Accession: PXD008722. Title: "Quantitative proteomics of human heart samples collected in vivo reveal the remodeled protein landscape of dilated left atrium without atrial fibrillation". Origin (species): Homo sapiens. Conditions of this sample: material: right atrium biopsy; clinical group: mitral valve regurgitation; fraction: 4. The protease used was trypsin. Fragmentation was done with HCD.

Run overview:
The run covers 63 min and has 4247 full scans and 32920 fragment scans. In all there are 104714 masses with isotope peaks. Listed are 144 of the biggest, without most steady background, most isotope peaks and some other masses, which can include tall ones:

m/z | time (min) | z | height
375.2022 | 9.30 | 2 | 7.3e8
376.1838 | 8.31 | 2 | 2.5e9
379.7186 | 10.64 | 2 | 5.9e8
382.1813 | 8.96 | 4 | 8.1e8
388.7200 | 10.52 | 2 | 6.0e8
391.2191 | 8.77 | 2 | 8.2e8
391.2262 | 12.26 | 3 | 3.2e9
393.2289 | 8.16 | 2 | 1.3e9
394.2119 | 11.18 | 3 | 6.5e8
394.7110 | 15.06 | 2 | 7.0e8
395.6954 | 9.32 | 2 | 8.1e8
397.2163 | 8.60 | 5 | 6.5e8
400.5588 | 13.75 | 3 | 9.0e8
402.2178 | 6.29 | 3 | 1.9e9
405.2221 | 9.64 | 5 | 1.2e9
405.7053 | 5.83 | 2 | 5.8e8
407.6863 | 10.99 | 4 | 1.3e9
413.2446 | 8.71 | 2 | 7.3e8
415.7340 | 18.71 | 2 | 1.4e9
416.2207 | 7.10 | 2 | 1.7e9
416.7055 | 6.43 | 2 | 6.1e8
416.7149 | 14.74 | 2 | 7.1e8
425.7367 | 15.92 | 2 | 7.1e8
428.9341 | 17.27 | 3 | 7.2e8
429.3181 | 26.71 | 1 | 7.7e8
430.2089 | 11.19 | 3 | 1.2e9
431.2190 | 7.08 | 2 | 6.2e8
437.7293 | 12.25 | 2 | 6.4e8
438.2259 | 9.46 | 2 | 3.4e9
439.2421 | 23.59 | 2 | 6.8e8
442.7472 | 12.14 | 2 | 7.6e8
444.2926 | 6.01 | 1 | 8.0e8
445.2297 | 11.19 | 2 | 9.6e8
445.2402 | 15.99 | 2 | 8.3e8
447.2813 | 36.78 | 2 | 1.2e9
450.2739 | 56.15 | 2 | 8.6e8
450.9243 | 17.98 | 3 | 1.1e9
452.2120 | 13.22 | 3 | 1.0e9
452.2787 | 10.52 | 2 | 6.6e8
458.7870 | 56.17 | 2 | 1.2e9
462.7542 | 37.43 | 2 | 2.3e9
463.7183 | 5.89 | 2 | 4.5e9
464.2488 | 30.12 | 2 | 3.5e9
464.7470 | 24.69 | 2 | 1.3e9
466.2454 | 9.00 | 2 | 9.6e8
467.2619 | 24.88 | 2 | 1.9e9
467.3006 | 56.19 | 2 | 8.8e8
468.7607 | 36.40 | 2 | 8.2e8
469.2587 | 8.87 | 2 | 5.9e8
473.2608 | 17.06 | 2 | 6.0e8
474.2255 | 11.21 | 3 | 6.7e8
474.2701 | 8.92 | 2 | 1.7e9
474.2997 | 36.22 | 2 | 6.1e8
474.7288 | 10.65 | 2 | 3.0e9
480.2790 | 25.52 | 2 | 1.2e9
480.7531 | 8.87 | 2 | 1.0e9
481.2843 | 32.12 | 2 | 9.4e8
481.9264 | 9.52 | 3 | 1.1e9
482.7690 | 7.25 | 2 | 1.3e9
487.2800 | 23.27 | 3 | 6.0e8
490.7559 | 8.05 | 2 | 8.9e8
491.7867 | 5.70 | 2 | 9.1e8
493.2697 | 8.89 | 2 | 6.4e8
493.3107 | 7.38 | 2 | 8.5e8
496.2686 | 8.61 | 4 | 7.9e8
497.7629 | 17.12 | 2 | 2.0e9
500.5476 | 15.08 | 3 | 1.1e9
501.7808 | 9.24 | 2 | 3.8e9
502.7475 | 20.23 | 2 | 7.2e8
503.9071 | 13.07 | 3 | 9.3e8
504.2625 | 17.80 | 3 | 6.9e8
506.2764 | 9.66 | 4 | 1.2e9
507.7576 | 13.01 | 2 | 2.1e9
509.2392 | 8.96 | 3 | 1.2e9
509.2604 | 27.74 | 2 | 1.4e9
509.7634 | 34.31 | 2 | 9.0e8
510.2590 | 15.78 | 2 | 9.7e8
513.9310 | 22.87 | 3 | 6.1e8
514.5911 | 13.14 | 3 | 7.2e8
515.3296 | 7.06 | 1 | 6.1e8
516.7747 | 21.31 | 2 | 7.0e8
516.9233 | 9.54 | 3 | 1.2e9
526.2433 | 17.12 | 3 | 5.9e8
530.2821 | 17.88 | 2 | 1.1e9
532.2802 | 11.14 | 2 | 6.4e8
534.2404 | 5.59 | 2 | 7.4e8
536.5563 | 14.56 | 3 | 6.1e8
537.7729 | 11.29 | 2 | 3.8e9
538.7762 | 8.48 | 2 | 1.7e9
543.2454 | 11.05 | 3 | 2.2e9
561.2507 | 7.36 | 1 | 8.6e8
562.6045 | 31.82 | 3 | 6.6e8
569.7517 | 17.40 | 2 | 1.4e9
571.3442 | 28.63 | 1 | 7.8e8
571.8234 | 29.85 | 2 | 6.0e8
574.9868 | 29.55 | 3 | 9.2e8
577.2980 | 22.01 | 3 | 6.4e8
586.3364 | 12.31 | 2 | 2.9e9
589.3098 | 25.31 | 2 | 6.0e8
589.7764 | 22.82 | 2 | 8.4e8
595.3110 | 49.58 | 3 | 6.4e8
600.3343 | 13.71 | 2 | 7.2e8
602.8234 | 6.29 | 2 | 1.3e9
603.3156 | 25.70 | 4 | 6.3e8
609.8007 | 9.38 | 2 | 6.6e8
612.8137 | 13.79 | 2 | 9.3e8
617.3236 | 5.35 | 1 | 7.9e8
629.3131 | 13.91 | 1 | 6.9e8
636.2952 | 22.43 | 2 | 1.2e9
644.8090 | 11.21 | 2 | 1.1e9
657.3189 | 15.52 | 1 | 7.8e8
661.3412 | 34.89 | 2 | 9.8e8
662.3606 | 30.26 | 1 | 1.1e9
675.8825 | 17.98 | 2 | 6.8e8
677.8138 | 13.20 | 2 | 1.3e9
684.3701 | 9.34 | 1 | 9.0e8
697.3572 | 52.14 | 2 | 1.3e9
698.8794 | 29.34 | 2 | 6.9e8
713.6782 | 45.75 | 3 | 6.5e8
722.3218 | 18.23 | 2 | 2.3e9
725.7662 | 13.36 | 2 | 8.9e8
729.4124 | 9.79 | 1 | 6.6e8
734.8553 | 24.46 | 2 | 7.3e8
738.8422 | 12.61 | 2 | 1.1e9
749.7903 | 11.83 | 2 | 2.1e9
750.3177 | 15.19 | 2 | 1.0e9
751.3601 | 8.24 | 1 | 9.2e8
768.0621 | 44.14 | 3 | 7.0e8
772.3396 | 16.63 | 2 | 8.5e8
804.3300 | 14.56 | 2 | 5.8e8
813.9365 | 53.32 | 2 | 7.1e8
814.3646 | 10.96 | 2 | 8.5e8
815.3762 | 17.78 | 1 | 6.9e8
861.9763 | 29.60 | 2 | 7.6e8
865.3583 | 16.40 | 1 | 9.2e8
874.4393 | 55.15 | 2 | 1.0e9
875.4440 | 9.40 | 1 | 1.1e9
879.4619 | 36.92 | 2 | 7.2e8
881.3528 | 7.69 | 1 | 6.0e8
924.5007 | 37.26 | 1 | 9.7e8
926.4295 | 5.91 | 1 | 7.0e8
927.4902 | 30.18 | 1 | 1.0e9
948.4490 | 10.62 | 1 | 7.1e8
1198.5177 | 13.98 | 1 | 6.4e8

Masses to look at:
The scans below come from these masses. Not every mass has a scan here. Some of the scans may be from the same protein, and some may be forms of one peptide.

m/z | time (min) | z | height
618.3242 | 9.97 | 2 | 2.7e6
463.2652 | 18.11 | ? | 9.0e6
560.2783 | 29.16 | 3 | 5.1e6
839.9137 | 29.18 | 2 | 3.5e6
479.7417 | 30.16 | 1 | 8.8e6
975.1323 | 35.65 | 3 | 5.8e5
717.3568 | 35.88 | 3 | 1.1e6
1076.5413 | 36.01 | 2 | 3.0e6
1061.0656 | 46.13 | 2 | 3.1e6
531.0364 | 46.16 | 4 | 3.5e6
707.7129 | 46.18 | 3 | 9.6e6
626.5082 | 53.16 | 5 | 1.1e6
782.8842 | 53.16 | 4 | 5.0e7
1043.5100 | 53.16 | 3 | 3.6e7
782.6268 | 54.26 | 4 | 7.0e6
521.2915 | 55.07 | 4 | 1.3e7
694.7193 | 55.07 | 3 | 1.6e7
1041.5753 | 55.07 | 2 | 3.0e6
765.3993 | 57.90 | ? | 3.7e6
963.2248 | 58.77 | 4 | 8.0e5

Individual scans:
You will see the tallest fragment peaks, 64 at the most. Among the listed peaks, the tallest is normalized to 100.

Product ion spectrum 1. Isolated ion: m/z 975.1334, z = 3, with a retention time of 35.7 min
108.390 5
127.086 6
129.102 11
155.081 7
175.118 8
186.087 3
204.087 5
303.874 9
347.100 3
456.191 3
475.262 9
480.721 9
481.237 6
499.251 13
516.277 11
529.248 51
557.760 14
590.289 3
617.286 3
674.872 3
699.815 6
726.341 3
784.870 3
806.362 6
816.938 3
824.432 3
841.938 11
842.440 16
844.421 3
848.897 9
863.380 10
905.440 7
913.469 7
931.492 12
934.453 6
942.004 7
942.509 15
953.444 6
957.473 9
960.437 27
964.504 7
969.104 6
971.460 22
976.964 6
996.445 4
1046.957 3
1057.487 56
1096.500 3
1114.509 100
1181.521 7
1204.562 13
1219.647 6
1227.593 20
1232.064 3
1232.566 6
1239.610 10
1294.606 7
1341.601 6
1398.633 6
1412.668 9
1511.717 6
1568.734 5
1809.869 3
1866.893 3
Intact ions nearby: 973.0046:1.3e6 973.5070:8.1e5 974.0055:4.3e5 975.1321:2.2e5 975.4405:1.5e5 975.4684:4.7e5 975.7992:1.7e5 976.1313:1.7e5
Top hit: KATTNPPC[Carbamidomethyl]TPGSEGLGQIGPPGSEDSNVR
ID confidence: 0.99
Interpreted peaks: 127.086 PG-CO internal, 155.081 PG internal, 175.118 y1, 186.087 GQ internal, 456.191 PPC[Carbamidomethyl]T internal, 475.262 y4, 480.721 y9 2+, 499.251 b5-NH3, 516.277 b5, 529.248 y10 2+, 557.760 y11 2+, 590.289 y5, 699.815 b14 2+, 784.870 b16 2+, 806.362 y7, 848.897 b17 2+, 863.380 y8, 905.440 b18 2+, 953.444 b9-H2O, 960.437 y9, 971.460 b9, 976.964 y20 2+, 1057.487 y10, 1096.500 y11-H2O, 1114.509 y11, 1204.562 y24 2+, 1227.593 y12, 1341.601 b13, 1398.633 b14, 1412.668 y14, 1511.717 b15, 1568.734 b16, 1809.869 b18, 1866.893 b19

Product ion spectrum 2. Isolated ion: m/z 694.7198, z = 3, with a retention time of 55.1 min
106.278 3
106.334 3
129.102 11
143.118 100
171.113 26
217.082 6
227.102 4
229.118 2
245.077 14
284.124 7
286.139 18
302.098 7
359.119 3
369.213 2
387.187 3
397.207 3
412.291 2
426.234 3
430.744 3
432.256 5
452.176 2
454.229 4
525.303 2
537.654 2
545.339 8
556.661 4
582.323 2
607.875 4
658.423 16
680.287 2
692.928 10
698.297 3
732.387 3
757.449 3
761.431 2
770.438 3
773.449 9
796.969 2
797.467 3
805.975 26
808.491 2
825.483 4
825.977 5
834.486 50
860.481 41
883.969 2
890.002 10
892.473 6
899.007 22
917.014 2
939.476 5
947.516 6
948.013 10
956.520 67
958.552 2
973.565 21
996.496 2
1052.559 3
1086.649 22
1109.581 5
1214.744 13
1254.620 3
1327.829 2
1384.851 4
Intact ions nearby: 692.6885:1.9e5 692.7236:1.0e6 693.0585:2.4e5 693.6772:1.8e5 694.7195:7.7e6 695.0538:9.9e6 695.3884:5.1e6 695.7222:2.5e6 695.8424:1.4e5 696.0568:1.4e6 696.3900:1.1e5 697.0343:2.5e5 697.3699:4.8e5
Top hit: GIDEGPEGLKLISDIIREK
ID confidence: 0.99
Interpreted peaks: 129.102 y1-H2O, 143.118 a2, 171.113 b2, 217.082 DE-CO internal, 227.102 PE internal, 229.118 ID internal, 245.077 DE internal, 284.124 EGP internal, 286.139 b3, 302.098 DEG internal, 397.207 PEGL internal, 412.291 GLKL internal, 430.744 y7 2+, 432.256 y3, 525.303 PEGLK internal, 545.339 y4, 607.875 y10 2+, 658.423 y5, 680.287 b7-H2O, 692.928 y12 2+, 698.297 b7, 757.449 y13 2+, 773.449 y6, 796.969 y14-H2O 2+, 797.467 y14-NH3 2+, 805.975 y14 2+, 825.483 y15-H2O 2+, 825.977 y15-NH3 2+, 834.486 y15 2+, 860.481 y7, 890.002 y16-H2O 2+, 899.007 y16 2+, 947.516 y17-H2O 2+, 948.013 y17-NH3 2+, 956.520 y17 2+, 973.565 y8, 996.496 b10, 1086.649 y9, 1109.581 b11, 1214.744 y10, 1327.829 y11, 1384.851 y12

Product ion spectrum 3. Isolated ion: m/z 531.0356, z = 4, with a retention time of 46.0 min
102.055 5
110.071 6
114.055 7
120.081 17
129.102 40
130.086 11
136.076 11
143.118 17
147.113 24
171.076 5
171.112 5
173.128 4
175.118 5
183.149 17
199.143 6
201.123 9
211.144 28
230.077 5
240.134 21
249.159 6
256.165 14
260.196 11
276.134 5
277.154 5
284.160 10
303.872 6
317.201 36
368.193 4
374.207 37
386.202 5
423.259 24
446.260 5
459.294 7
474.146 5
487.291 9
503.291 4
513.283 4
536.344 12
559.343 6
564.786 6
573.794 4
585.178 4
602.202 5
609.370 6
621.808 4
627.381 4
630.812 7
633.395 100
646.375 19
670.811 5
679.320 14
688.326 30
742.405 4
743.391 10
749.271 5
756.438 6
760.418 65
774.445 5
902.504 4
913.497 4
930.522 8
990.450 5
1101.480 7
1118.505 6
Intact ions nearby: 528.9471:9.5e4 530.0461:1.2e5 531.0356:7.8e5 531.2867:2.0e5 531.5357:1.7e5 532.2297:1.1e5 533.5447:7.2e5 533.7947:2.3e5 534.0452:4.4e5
Top hit: EKQKLFQEDNDIPLYLK
ID confidence: 0.99
Interpreted peaks: 102.055 a1, 120.081 imm F, 129.102 y1-H2O, 130.086 y1-NH3, 136.076 imm Y, 147.113 y1, 183.149 IP-CO internal, 211.144 IP internal, 230.077 DN internal, 240.134 b2-H2O, 249.159 LY-CO internal, 260.196 y2, 276.134 FQ internal, 277.154 LY internal, 317.201 y5 2+, 368.193 b3-H2O, 374.207 PLY internal, 386.202 b3, 423.259 y3, 474.146 EDND internal, 487.291 IPLY internal, 536.344 y4, 564.786 b9-H2O 2+, 573.794 b9 2+, 609.370 b5-H2O, 621.808 b10-H2O 2+, 627.381 b5, 630.812 b10 2+, 633.395 y5, 679.320 b11-H2O 2+, 688.326 b11 2+, 756.438 b6-H2O, 774.445 b6, 902.504 b7

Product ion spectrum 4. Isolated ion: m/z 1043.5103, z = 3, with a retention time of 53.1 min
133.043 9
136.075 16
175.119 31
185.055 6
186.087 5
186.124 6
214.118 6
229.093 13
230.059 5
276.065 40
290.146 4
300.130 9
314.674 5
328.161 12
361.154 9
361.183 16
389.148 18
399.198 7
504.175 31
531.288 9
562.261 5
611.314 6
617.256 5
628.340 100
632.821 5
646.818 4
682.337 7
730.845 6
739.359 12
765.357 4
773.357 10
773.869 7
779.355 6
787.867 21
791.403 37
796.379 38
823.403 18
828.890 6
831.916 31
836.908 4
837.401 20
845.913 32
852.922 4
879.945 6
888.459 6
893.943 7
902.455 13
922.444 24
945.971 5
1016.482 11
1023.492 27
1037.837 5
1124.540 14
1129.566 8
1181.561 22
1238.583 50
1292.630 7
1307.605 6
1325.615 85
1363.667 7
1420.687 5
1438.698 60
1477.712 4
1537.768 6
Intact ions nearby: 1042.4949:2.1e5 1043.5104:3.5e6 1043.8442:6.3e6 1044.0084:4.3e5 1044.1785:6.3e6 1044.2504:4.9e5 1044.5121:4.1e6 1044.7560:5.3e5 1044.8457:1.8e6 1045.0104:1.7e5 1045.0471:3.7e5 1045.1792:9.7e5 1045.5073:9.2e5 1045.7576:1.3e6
Top hit: C[Carbamidomethyl]DIDIRKDLYANNVLSGGTTMYPGIADR
ID confidence: 0.99
Interpreted peaks: 133.043 a1, 136.075 imm Y, 175.119 y1, 186.087 AN internal, 186.124 NV-CO internal, 214.118 NV internal, 229.093 NN internal, 276.065 b2, 290.146 y2, 300.130 ANN internal, 314.674 y6 2+, 328.161 NNV internal, 361.154 a3, 361.183 y3, 389.148 b3, 399.198 ANNV internal, 504.175 b4, 531.288 y5, 611.314 y6-NH3, 617.256 b5, 628.340 y6, 646.818 b10 2+, 682.337 b11 2+, 730.845 b12-NH3 2+, 739.359 b12 2+, 773.357 b6, 787.867 b13-NH3 2+, 791.403 y7, 796.379 b13 2+, 836.908 b14-H2O 2+, 837.401 b14-NH3 2+, 845.913 b14 2+, 893.943 b15-NH3 2+, 902.455 b15 2+, 922.444 y8, 945.971 b16 2+, 1016.482 b8, 1023.492 y9, 1037.837 parent-NH3 3+, 1124.540 y10, 1129.566 b9, 1181.561 y11, 1238.583 y12, 1292.630 b10, 1307.605 y13-H2O, 1325.615 y13, 1363.667 b11, 1420.687 y14-H2O, 1438.698 y14, 1477.712 b12, 1537.768 y15

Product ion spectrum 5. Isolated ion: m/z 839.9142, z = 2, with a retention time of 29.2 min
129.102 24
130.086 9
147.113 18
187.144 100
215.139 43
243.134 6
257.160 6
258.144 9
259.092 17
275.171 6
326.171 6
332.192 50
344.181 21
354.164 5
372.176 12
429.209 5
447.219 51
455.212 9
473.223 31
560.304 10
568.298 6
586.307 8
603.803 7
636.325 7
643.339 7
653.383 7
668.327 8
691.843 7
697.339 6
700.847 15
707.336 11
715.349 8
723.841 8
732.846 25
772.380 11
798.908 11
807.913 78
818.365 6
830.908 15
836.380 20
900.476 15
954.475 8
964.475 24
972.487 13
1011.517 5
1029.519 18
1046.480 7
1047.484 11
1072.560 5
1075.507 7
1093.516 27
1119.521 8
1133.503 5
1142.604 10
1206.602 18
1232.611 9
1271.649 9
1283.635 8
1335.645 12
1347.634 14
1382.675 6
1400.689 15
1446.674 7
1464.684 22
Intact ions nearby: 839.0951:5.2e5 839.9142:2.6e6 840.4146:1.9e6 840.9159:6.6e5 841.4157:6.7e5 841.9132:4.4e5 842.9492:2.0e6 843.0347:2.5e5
Top hit: TIEELEKEM[Oxidation]LN[Deamidated]GQK
ID confidence: 0.99
Interpreted peaks: 129.102 y1-H2O, 130.086 y1-NH3, 147.113 y1, 187.144 a2, 215.139 b2, 243.134 IE internal, 257.160 y2-H2O, 258.144 y2-NH3, 259.092 EE internal, 275.171 y2, 326.171 b3-H2O, 332.192 y3, 344.181 b3, 354.164 IEE-H2O internal, 372.176 IEE internal, 429.209 y4-H2O, 447.219 y4, 455.212 b4-H2O, 473.223 b4, 560.304 y5, 568.298 b5-H2O, 586.307 b5, 603.803 y10 2+, 636.325 y11-CH4SO 2+, 643.339 y6-CH4SO, 668.327 y11 2+, 697.339 b6-H2O, 700.847 y12-CH4SO 2+, 707.336 y6, 715.349 b6, 723.841 y12-H2O 2+, 732.846 y12 2+, 772.380 y7-CH4SO, 807.913 parent-CH4SO 2+, 818.365 y7-H2O, 830.908 parent-H2O 2+, 836.380 y7, 900.476 y8-CH4SO, 954.475 b8-H2O, 964.475 y8, 972.487 b8, 1029.519 y9-CH4SO, 1075.507 y9-H2O, 1093.516 y9, 1119.521 b9, 1142.604 y10-CH4SO, 1206.602 y10, 1232.611 b10, 1271.649 y11-CH4SO, 1283.635 b11-CH4SO, 1335.645 y11, 1347.634 b11, 1400.689 y12-CH4SO, 1446.674 y12-H2O, 1464.684 y12

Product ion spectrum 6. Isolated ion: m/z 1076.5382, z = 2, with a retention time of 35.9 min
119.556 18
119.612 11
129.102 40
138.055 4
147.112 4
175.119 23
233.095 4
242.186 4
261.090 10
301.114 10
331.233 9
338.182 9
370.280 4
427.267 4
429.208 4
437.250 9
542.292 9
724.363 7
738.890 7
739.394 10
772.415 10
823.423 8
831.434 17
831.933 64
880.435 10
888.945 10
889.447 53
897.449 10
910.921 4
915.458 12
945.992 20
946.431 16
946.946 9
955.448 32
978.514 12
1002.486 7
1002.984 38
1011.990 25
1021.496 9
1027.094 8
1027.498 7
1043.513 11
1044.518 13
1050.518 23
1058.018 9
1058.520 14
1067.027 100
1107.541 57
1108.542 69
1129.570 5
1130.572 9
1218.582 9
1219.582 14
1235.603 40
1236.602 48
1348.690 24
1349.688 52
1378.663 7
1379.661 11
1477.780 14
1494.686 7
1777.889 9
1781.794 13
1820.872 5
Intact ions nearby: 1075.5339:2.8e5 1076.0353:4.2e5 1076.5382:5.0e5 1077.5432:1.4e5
Top hit: EMLN[Deamidated]GQKLQGPQTSAEVYR isolated at M+2
ID confidence: 0.90
Interpreted peaks: 175.119 y1, 233.095 a2, 261.090 b2, 301.114 N[Deamidated]GQ internal, 338.182 y2, 427.267 GQKL internal, 429.208 N[Deamidated]GQK internal, 437.250 y3, 724.363 y6, 738.890 y13 2+, 739.394 y13 2+ isotope, 831.434 y15 2+, 831.933 y15 2+ isotope, 880.435 y16-NH3 2+, 888.945 y16 2+, 889.447 y16 2+ isotope, 897.449 b8-H2O, 915.458 b8, 1002.486 y18-NH3 2+, 1002.984 y18-NH3 2+ isotope, 1043.513 b9, 1044.518 b9 isotope, 1050.518 y9, 1107.541 y10, 1108.542 y10 isotope, 1218.582 y11-NH3, 1219.582 y11-NH3 isotope, 1235.603 y11, 1236.602 y11 isotope, 1348.690 y12, 1349.688 y12 isotope

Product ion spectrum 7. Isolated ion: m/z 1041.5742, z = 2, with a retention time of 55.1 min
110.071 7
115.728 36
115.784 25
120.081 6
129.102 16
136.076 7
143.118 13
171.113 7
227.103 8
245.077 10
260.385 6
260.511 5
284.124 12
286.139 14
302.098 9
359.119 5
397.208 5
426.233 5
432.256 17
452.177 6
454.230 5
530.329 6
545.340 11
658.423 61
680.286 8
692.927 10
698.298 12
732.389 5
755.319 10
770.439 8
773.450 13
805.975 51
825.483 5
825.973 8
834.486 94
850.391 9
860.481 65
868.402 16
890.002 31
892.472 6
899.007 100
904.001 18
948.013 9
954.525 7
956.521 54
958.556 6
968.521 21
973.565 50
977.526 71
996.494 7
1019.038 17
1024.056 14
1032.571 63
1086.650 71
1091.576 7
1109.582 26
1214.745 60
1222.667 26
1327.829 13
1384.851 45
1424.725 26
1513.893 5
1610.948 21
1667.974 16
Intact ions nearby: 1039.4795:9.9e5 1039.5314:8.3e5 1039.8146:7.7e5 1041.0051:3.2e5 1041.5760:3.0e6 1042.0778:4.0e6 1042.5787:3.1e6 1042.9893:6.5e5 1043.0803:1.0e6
The same neutral mass as scan 2, in a different charge state and at about the same time. Recurring here: that scan's y10, y11, y12, y12 2+, y14 2+, y15 2+, y16 2+ and y17 2+.
Top hit: GIDEGPEGLKLISDIIREK
ID confidence: 0.99
Interpreted peaks: 129.102 y1-H2O, 143.118 a2, 171.113 b2, 227.103 PE internal, 245.077 DE internal, 284.124 EGP internal, 286.139 b3, 302.098 DEG internal, 397.208 PEGL internal, 432.256 y3, 545.340 y4, 658.423 y5, 680.286 b7-H2O, 692.927 y12 2+, 698.298 b7, 755.319 b8, 773.450 y6, 805.975 y14 2+, 825.483 y15-H2O 2+, 825.973 y15-NH3 2+, 834.486 y15 2+, 850.391 b9-H2O, 860.481 y7, 868.402 b9, 890.002 y16-H2O 2+, 899.007 y16 2+, 904.001 b17 2+, 948.013 y17-NH3 2+, 956.521 y17 2+, 968.521 b18 2+, 973.565 y8, 996.494 b10, 1032.571 parent-H2O 2+, 1086.650 y9, 1091.576 b11-H2O, 1109.582 b11, 1214.745 y10, 1222.667 b12, 1327.829 y11, 1384.851 y12, 1424.725 b14, 1513.893 y13, 1610.948 y14, 1667.974 y15

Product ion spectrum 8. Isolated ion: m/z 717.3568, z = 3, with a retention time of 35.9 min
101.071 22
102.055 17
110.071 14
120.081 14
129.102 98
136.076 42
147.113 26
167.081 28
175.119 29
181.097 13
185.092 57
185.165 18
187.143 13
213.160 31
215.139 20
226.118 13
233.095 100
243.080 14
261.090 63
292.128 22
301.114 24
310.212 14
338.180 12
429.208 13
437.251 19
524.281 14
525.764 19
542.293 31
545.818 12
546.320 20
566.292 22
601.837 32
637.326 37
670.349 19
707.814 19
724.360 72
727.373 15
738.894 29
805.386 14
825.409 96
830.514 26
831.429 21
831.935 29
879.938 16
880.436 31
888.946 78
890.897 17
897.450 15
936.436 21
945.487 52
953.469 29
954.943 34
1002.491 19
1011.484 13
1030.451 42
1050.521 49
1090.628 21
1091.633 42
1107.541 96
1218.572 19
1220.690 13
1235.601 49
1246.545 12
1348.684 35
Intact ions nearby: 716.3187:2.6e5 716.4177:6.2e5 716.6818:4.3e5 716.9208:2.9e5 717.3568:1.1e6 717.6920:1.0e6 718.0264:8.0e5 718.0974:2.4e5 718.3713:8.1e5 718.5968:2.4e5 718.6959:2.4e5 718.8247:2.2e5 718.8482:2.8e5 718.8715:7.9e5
Top hit: EMLN[Deamidated]GQKLQGPQTSAEVYR
ID confidence: 0.95
Other possibilities: EMLNGQ[Deamidated]KLQGPQTSAEVYR 0.05
Interpreted peaks (best match): 101.071 imm Q, 102.055 a1, 136.076 imm Y, 175.119 y1, 226.118 PQ internal, 233.095 a2, 243.080 b2-H2O, 261.090 b2, 301.114 N[Deamidated]GQ internal, 338.180 y2, 429.208 N[Deamidated]GQK internal, 437.251 y3, 525.764 y9 2+, 566.292 y4, 637.326 y5, 724.360 y6, 738.894 y13 2+, 825.409 y7, 831.429 y15 2+, 831.935 y15 2+ isotope, 879.938 y16-H2O 2+, 880.436 y16-NH3 2+, 888.946 y16 2+, 897.450 b8-H2O, 936.436 y8-NH3, 945.487 y17 2+, 953.469 y8, 1002.491 y18-NH3 2+, 1050.521 y9, 1107.541 y10, 1218.572 y11-NH3, 1235.601 y11, 1348.684 y12

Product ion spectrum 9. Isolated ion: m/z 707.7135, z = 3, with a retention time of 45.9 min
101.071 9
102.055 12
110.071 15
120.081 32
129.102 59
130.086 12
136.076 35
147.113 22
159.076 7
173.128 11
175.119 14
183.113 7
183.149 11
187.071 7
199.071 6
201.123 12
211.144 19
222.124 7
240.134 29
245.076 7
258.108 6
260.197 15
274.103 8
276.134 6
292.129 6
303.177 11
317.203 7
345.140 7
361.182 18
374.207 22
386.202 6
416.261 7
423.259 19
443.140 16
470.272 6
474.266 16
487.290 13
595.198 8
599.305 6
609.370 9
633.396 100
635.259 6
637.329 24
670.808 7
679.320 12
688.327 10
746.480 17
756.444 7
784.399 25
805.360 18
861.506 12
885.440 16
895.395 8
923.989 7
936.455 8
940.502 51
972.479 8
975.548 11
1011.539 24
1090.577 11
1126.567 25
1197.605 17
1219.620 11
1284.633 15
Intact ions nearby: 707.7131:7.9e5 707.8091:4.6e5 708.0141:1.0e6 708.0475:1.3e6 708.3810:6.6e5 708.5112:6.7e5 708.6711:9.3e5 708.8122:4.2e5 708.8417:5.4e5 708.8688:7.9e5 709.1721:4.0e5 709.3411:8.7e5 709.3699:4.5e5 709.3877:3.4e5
The same neutral mass as scan 3, in a different charge state and at about the same time. Recurring here: scan 3's b3, b11 2+, y1, y2, y3, y5 and y5 2+.
Top hit: EKQKLFQEDNDIPLYLK
ID confidence: 0.99
Interpreted peaks: 101.071 imm Q, 102.055 a1, 120.081 imm F, 129.102 y1-H2O, 130.086 y1-NH3, 136.076 imm Y, 147.113 y1, 183.149 IP-CO internal, 211.144 IP internal, 240.134 b2-H2O, 245.076 ED internal, 258.108 QE internal, 260.197 y2, 276.134 FQ internal, 317.203 y5 2+, 374.207 PLY internal, 386.202 b3, 423.259 y3, 487.290 IPLY internal, 609.370 b5-H2O, 633.396 y5, 679.320 b11-H2O 2+, 688.327 b11 2+, 746.480 y6, 756.444 b6-H2O, 861.506 y7, 923.989 y15-NH3 2+, 975.548 y8, 1090.577 y9, 1219.620 y10

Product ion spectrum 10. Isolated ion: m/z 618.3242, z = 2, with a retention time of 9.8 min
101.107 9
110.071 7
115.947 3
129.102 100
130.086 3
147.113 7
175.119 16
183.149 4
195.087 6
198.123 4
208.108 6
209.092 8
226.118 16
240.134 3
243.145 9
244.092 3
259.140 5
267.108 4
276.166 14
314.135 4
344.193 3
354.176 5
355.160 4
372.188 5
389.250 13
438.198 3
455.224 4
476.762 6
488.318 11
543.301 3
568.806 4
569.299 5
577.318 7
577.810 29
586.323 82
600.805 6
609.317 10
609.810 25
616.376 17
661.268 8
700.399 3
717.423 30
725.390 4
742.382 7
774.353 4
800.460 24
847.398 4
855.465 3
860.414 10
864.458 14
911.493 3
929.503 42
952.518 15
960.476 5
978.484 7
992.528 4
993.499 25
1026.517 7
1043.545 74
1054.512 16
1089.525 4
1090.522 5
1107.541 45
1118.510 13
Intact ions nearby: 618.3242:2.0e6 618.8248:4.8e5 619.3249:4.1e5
Top hit: KNEM[Oxidation]TQVITR
ID confidence: 0.99
Interpreted peaks: 101.107 a1, 175.119 y1, 226.118 b2-NH3, 243.145 b2, 259.140 y2-NH3, 276.166 y2, 344.193 a3, 354.176 b3-H2O, 355.160 b3-NH3, 372.188 b3, 389.250 y3, 455.224 b4-CH4SO, 488.318 y4, 586.323 parent-CH4SO 2+, 609.317 parent-H2O 2+, 609.810 parent-NH3 2+, 616.376 y5, 700.399 y6-NH3, 717.423 y6, 800.460 y7-CH4SO, 847.398 b7, 864.458 y7, 929.503 y8-CH4SO, 960.476 b8, 993.499 y8, 1043.545 y9-CH4SO, 1089.525 y9-H2O, 1090.522 y9-NH3, 1107.541 y9

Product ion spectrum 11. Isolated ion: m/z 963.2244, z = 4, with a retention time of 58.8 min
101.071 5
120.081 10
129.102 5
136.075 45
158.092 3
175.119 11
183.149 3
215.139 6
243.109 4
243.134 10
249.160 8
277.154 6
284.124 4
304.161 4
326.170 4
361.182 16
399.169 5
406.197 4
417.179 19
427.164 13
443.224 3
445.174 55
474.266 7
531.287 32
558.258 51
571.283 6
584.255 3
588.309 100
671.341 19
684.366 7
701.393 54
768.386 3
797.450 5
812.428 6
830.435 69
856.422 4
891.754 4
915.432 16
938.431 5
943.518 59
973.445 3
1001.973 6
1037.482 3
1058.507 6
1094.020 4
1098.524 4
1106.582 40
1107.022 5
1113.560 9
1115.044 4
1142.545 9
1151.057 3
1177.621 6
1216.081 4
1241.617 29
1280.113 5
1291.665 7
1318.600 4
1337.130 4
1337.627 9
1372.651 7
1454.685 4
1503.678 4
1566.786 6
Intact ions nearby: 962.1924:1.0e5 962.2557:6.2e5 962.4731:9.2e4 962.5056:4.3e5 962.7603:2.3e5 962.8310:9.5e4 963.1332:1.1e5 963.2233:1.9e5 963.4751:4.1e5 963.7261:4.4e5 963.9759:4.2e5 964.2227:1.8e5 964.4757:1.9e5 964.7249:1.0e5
Top hit: C[Pyro-carbamidomethyl]STILLQGKEQPLDEEMKEAFQNAYLELGGLGER
ID confidence: 0.70
Interpreted peaks: 101.071 imm Q, 120.081 imm F, 136.075 imm Y, 158.092 y1-NH3, 175.119 y1, 215.139 TI internal, 243.109 QN internal, 243.134 LE internal, 249.160 YL-CO internal, 277.154 YL internal, 304.161 y2, 326.170 PLD internal, 361.182 y3, 406.197 YLE internal, 417.179 a4, 427.164 b4-H2O, 443.224 QGKE internal, 445.174 b4, 474.266 y4, 531.287 y5, 558.258 b5, 571.283 y6-NH3, 584.255 PLDEE internal, 588.309 y6, 671.341 b6, 684.366 y7-NH3, 701.393 y7, 812.428 y8-H2O, 830.435 y8, 856.422 b8, 891.754 b23 3+, 915.432 b24 3+, 943.518 y9, 1106.582 y10, 1107.022 b19 2+, 1113.560 b10, 1142.545 b20 2+, 1177.621 y11, 1216.081 b21 2+, 1241.617 b11, 1280.113 b22 2+, 1291.665 y12, 1337.130 b23 2+, 1337.627 b23 2+ isotope, 1372.651 b24 2+, 1566.786 b14

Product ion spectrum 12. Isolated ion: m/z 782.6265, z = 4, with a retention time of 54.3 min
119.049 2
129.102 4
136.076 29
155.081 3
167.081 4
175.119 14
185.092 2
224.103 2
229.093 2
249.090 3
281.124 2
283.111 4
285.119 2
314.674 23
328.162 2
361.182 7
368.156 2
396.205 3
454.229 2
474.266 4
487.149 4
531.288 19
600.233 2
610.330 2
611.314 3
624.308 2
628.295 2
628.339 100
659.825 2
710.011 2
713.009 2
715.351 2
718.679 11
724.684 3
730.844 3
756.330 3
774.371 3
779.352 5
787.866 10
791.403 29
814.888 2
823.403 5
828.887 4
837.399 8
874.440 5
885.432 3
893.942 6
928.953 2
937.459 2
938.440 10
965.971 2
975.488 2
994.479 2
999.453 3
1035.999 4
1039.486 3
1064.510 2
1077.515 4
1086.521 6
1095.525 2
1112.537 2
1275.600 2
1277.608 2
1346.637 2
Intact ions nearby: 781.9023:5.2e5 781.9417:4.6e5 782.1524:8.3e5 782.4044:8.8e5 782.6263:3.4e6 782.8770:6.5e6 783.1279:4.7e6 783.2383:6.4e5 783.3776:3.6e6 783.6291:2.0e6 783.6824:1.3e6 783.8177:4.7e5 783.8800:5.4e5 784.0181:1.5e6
Relative to scan 4, the neutral mass is about 1.03 Da lighter. Recurring here: scan 4's y1, y3, y5, y6, y6 2+ and y7.
Top hit: C[Pyro-carbamidomethyl]DIDIRKDLYANNVLSGGTTM[Oxidation]YPGIADR
ID confidence: 0.70
Interpreted peaks: 136.076 imm Y, 155.081 PG internal, 175.119 y1, 229.093 NN internal, 249.090 TM[Oxidation] internal, 314.674 y6 2+, 328.162 NNV internal, 361.182 y3, 396.205 y7 2+, 454.229 PGIAD internal, 474.266 y4, 487.149 b4, 531.288 y5, 600.233 b5, 610.330 y6-H2O, 611.314 y6-NH3, 628.339 y6, 730.844 b12 2+, 756.330 b6, 774.371 y7-NH3, 779.352 b13-NH3 2+, 787.866 b13 2+, 791.403 y7, 828.887 b14-NH3 2+, 837.399 b14 2+, 874.440 y8-CH4SO, 885.432 b15-NH3 2+, 893.942 b15 2+, 928.953 b16-NH3 2+, 937.459 b16 2+, 938.440 y8, 965.971 b17 2+, 975.488 y9-CH4SO, 994.479 b18 2+, 999.453 b8, 1035.999 b19-H2O 2+, 1039.486 y9, 1086.521 b20-H2O 2+, 1095.525 b20 2+, 1112.537 b9, 1275.600 b10, 1277.608 y13-CH4SO, 1346.637 b11

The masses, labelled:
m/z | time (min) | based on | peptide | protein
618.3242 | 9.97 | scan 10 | KNEM[Oxidation]TQVITR | TRIM55
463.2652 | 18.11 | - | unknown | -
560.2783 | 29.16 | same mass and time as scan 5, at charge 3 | TIEELEKEM[Oxidation]LN[Deamidated]GQK | GPD1L
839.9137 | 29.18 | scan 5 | TIEELEKEM[Oxidation]LN[Deamidated]GQK | GPD1L
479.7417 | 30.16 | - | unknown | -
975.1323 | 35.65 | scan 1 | KATTNPPC[Carbamidomethyl]TPGSEGLGQIGPPGSEDSNVR | TRIM55
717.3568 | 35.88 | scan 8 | EMLN[Deamidated]GQKLQGPQTSAEVYR (site uncertain) | GPD1L
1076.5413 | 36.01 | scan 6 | EMLN[Deamidated]GQKLQGPQTSAEVYR isolated at M+2 | GPD1L
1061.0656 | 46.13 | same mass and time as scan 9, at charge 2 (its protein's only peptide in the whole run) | EKQKLFQEDNDIPLYLK | COX7A1 (rests on one peptide)
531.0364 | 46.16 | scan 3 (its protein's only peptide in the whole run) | EKQKLFQEDNDIPLYLK | COX7A1 (rests on one peptide)
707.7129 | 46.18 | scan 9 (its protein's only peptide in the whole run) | EKQKLFQEDNDIPLYLK | COX7A1 (rests on one peptide)
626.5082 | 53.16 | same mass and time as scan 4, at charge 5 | C[Carbamidomethyl]DIDIRKDLYANNVLSGGTTMYPGIADR | ACTC1 (or a close relative)
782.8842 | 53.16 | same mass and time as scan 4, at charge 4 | C[Carbamidomethyl]DIDIRKDLYANNVLSGGTTMYPGIADR | ACTC1 (or a close relative)
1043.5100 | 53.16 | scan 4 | C[Carbamidomethyl]DIDIRKDLYANNVLSGGTTMYPGIADR | ACTC1 (or a close relative)
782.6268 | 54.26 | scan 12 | C[Pyro-carbamidomethyl]DIDIRKDLYANNVLSGGTTM[Oxidation]YPGIADR (uncertain) | ACTC1 (or a close relative), if the peptide is right
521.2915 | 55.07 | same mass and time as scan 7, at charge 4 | GIDEGPEGLKLISDIIREK | GPD1L
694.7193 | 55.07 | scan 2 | GIDEGPEGLKLISDIIREK | GPD1L
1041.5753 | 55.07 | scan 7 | GIDEGPEGLKLISDIIREK | GPD1L
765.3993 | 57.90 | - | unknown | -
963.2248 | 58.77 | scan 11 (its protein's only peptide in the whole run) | C[Pyro-carbamidomethyl]STILLQGKEQPLDEEMKEAFQNAYLELGGLGER (uncertain) | ATP1A3, if the peptide is right (rests on one peptide)

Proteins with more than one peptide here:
- Scans 1 and 10: 2 peptides of Tripartite motif-containing protein 55 (TRIM55, Q9BYV6). These scans cover residues 226-235 and 452-480 of its 548 residues.
- Scans 2, 5, 6, 7 and 8: 3 peptides of Glycerol-3-phosphate dehydrogenase 1-like protein (GPD1L, Q8N335). These scans cover residues 123-141 and 285-310 of its 351 residues.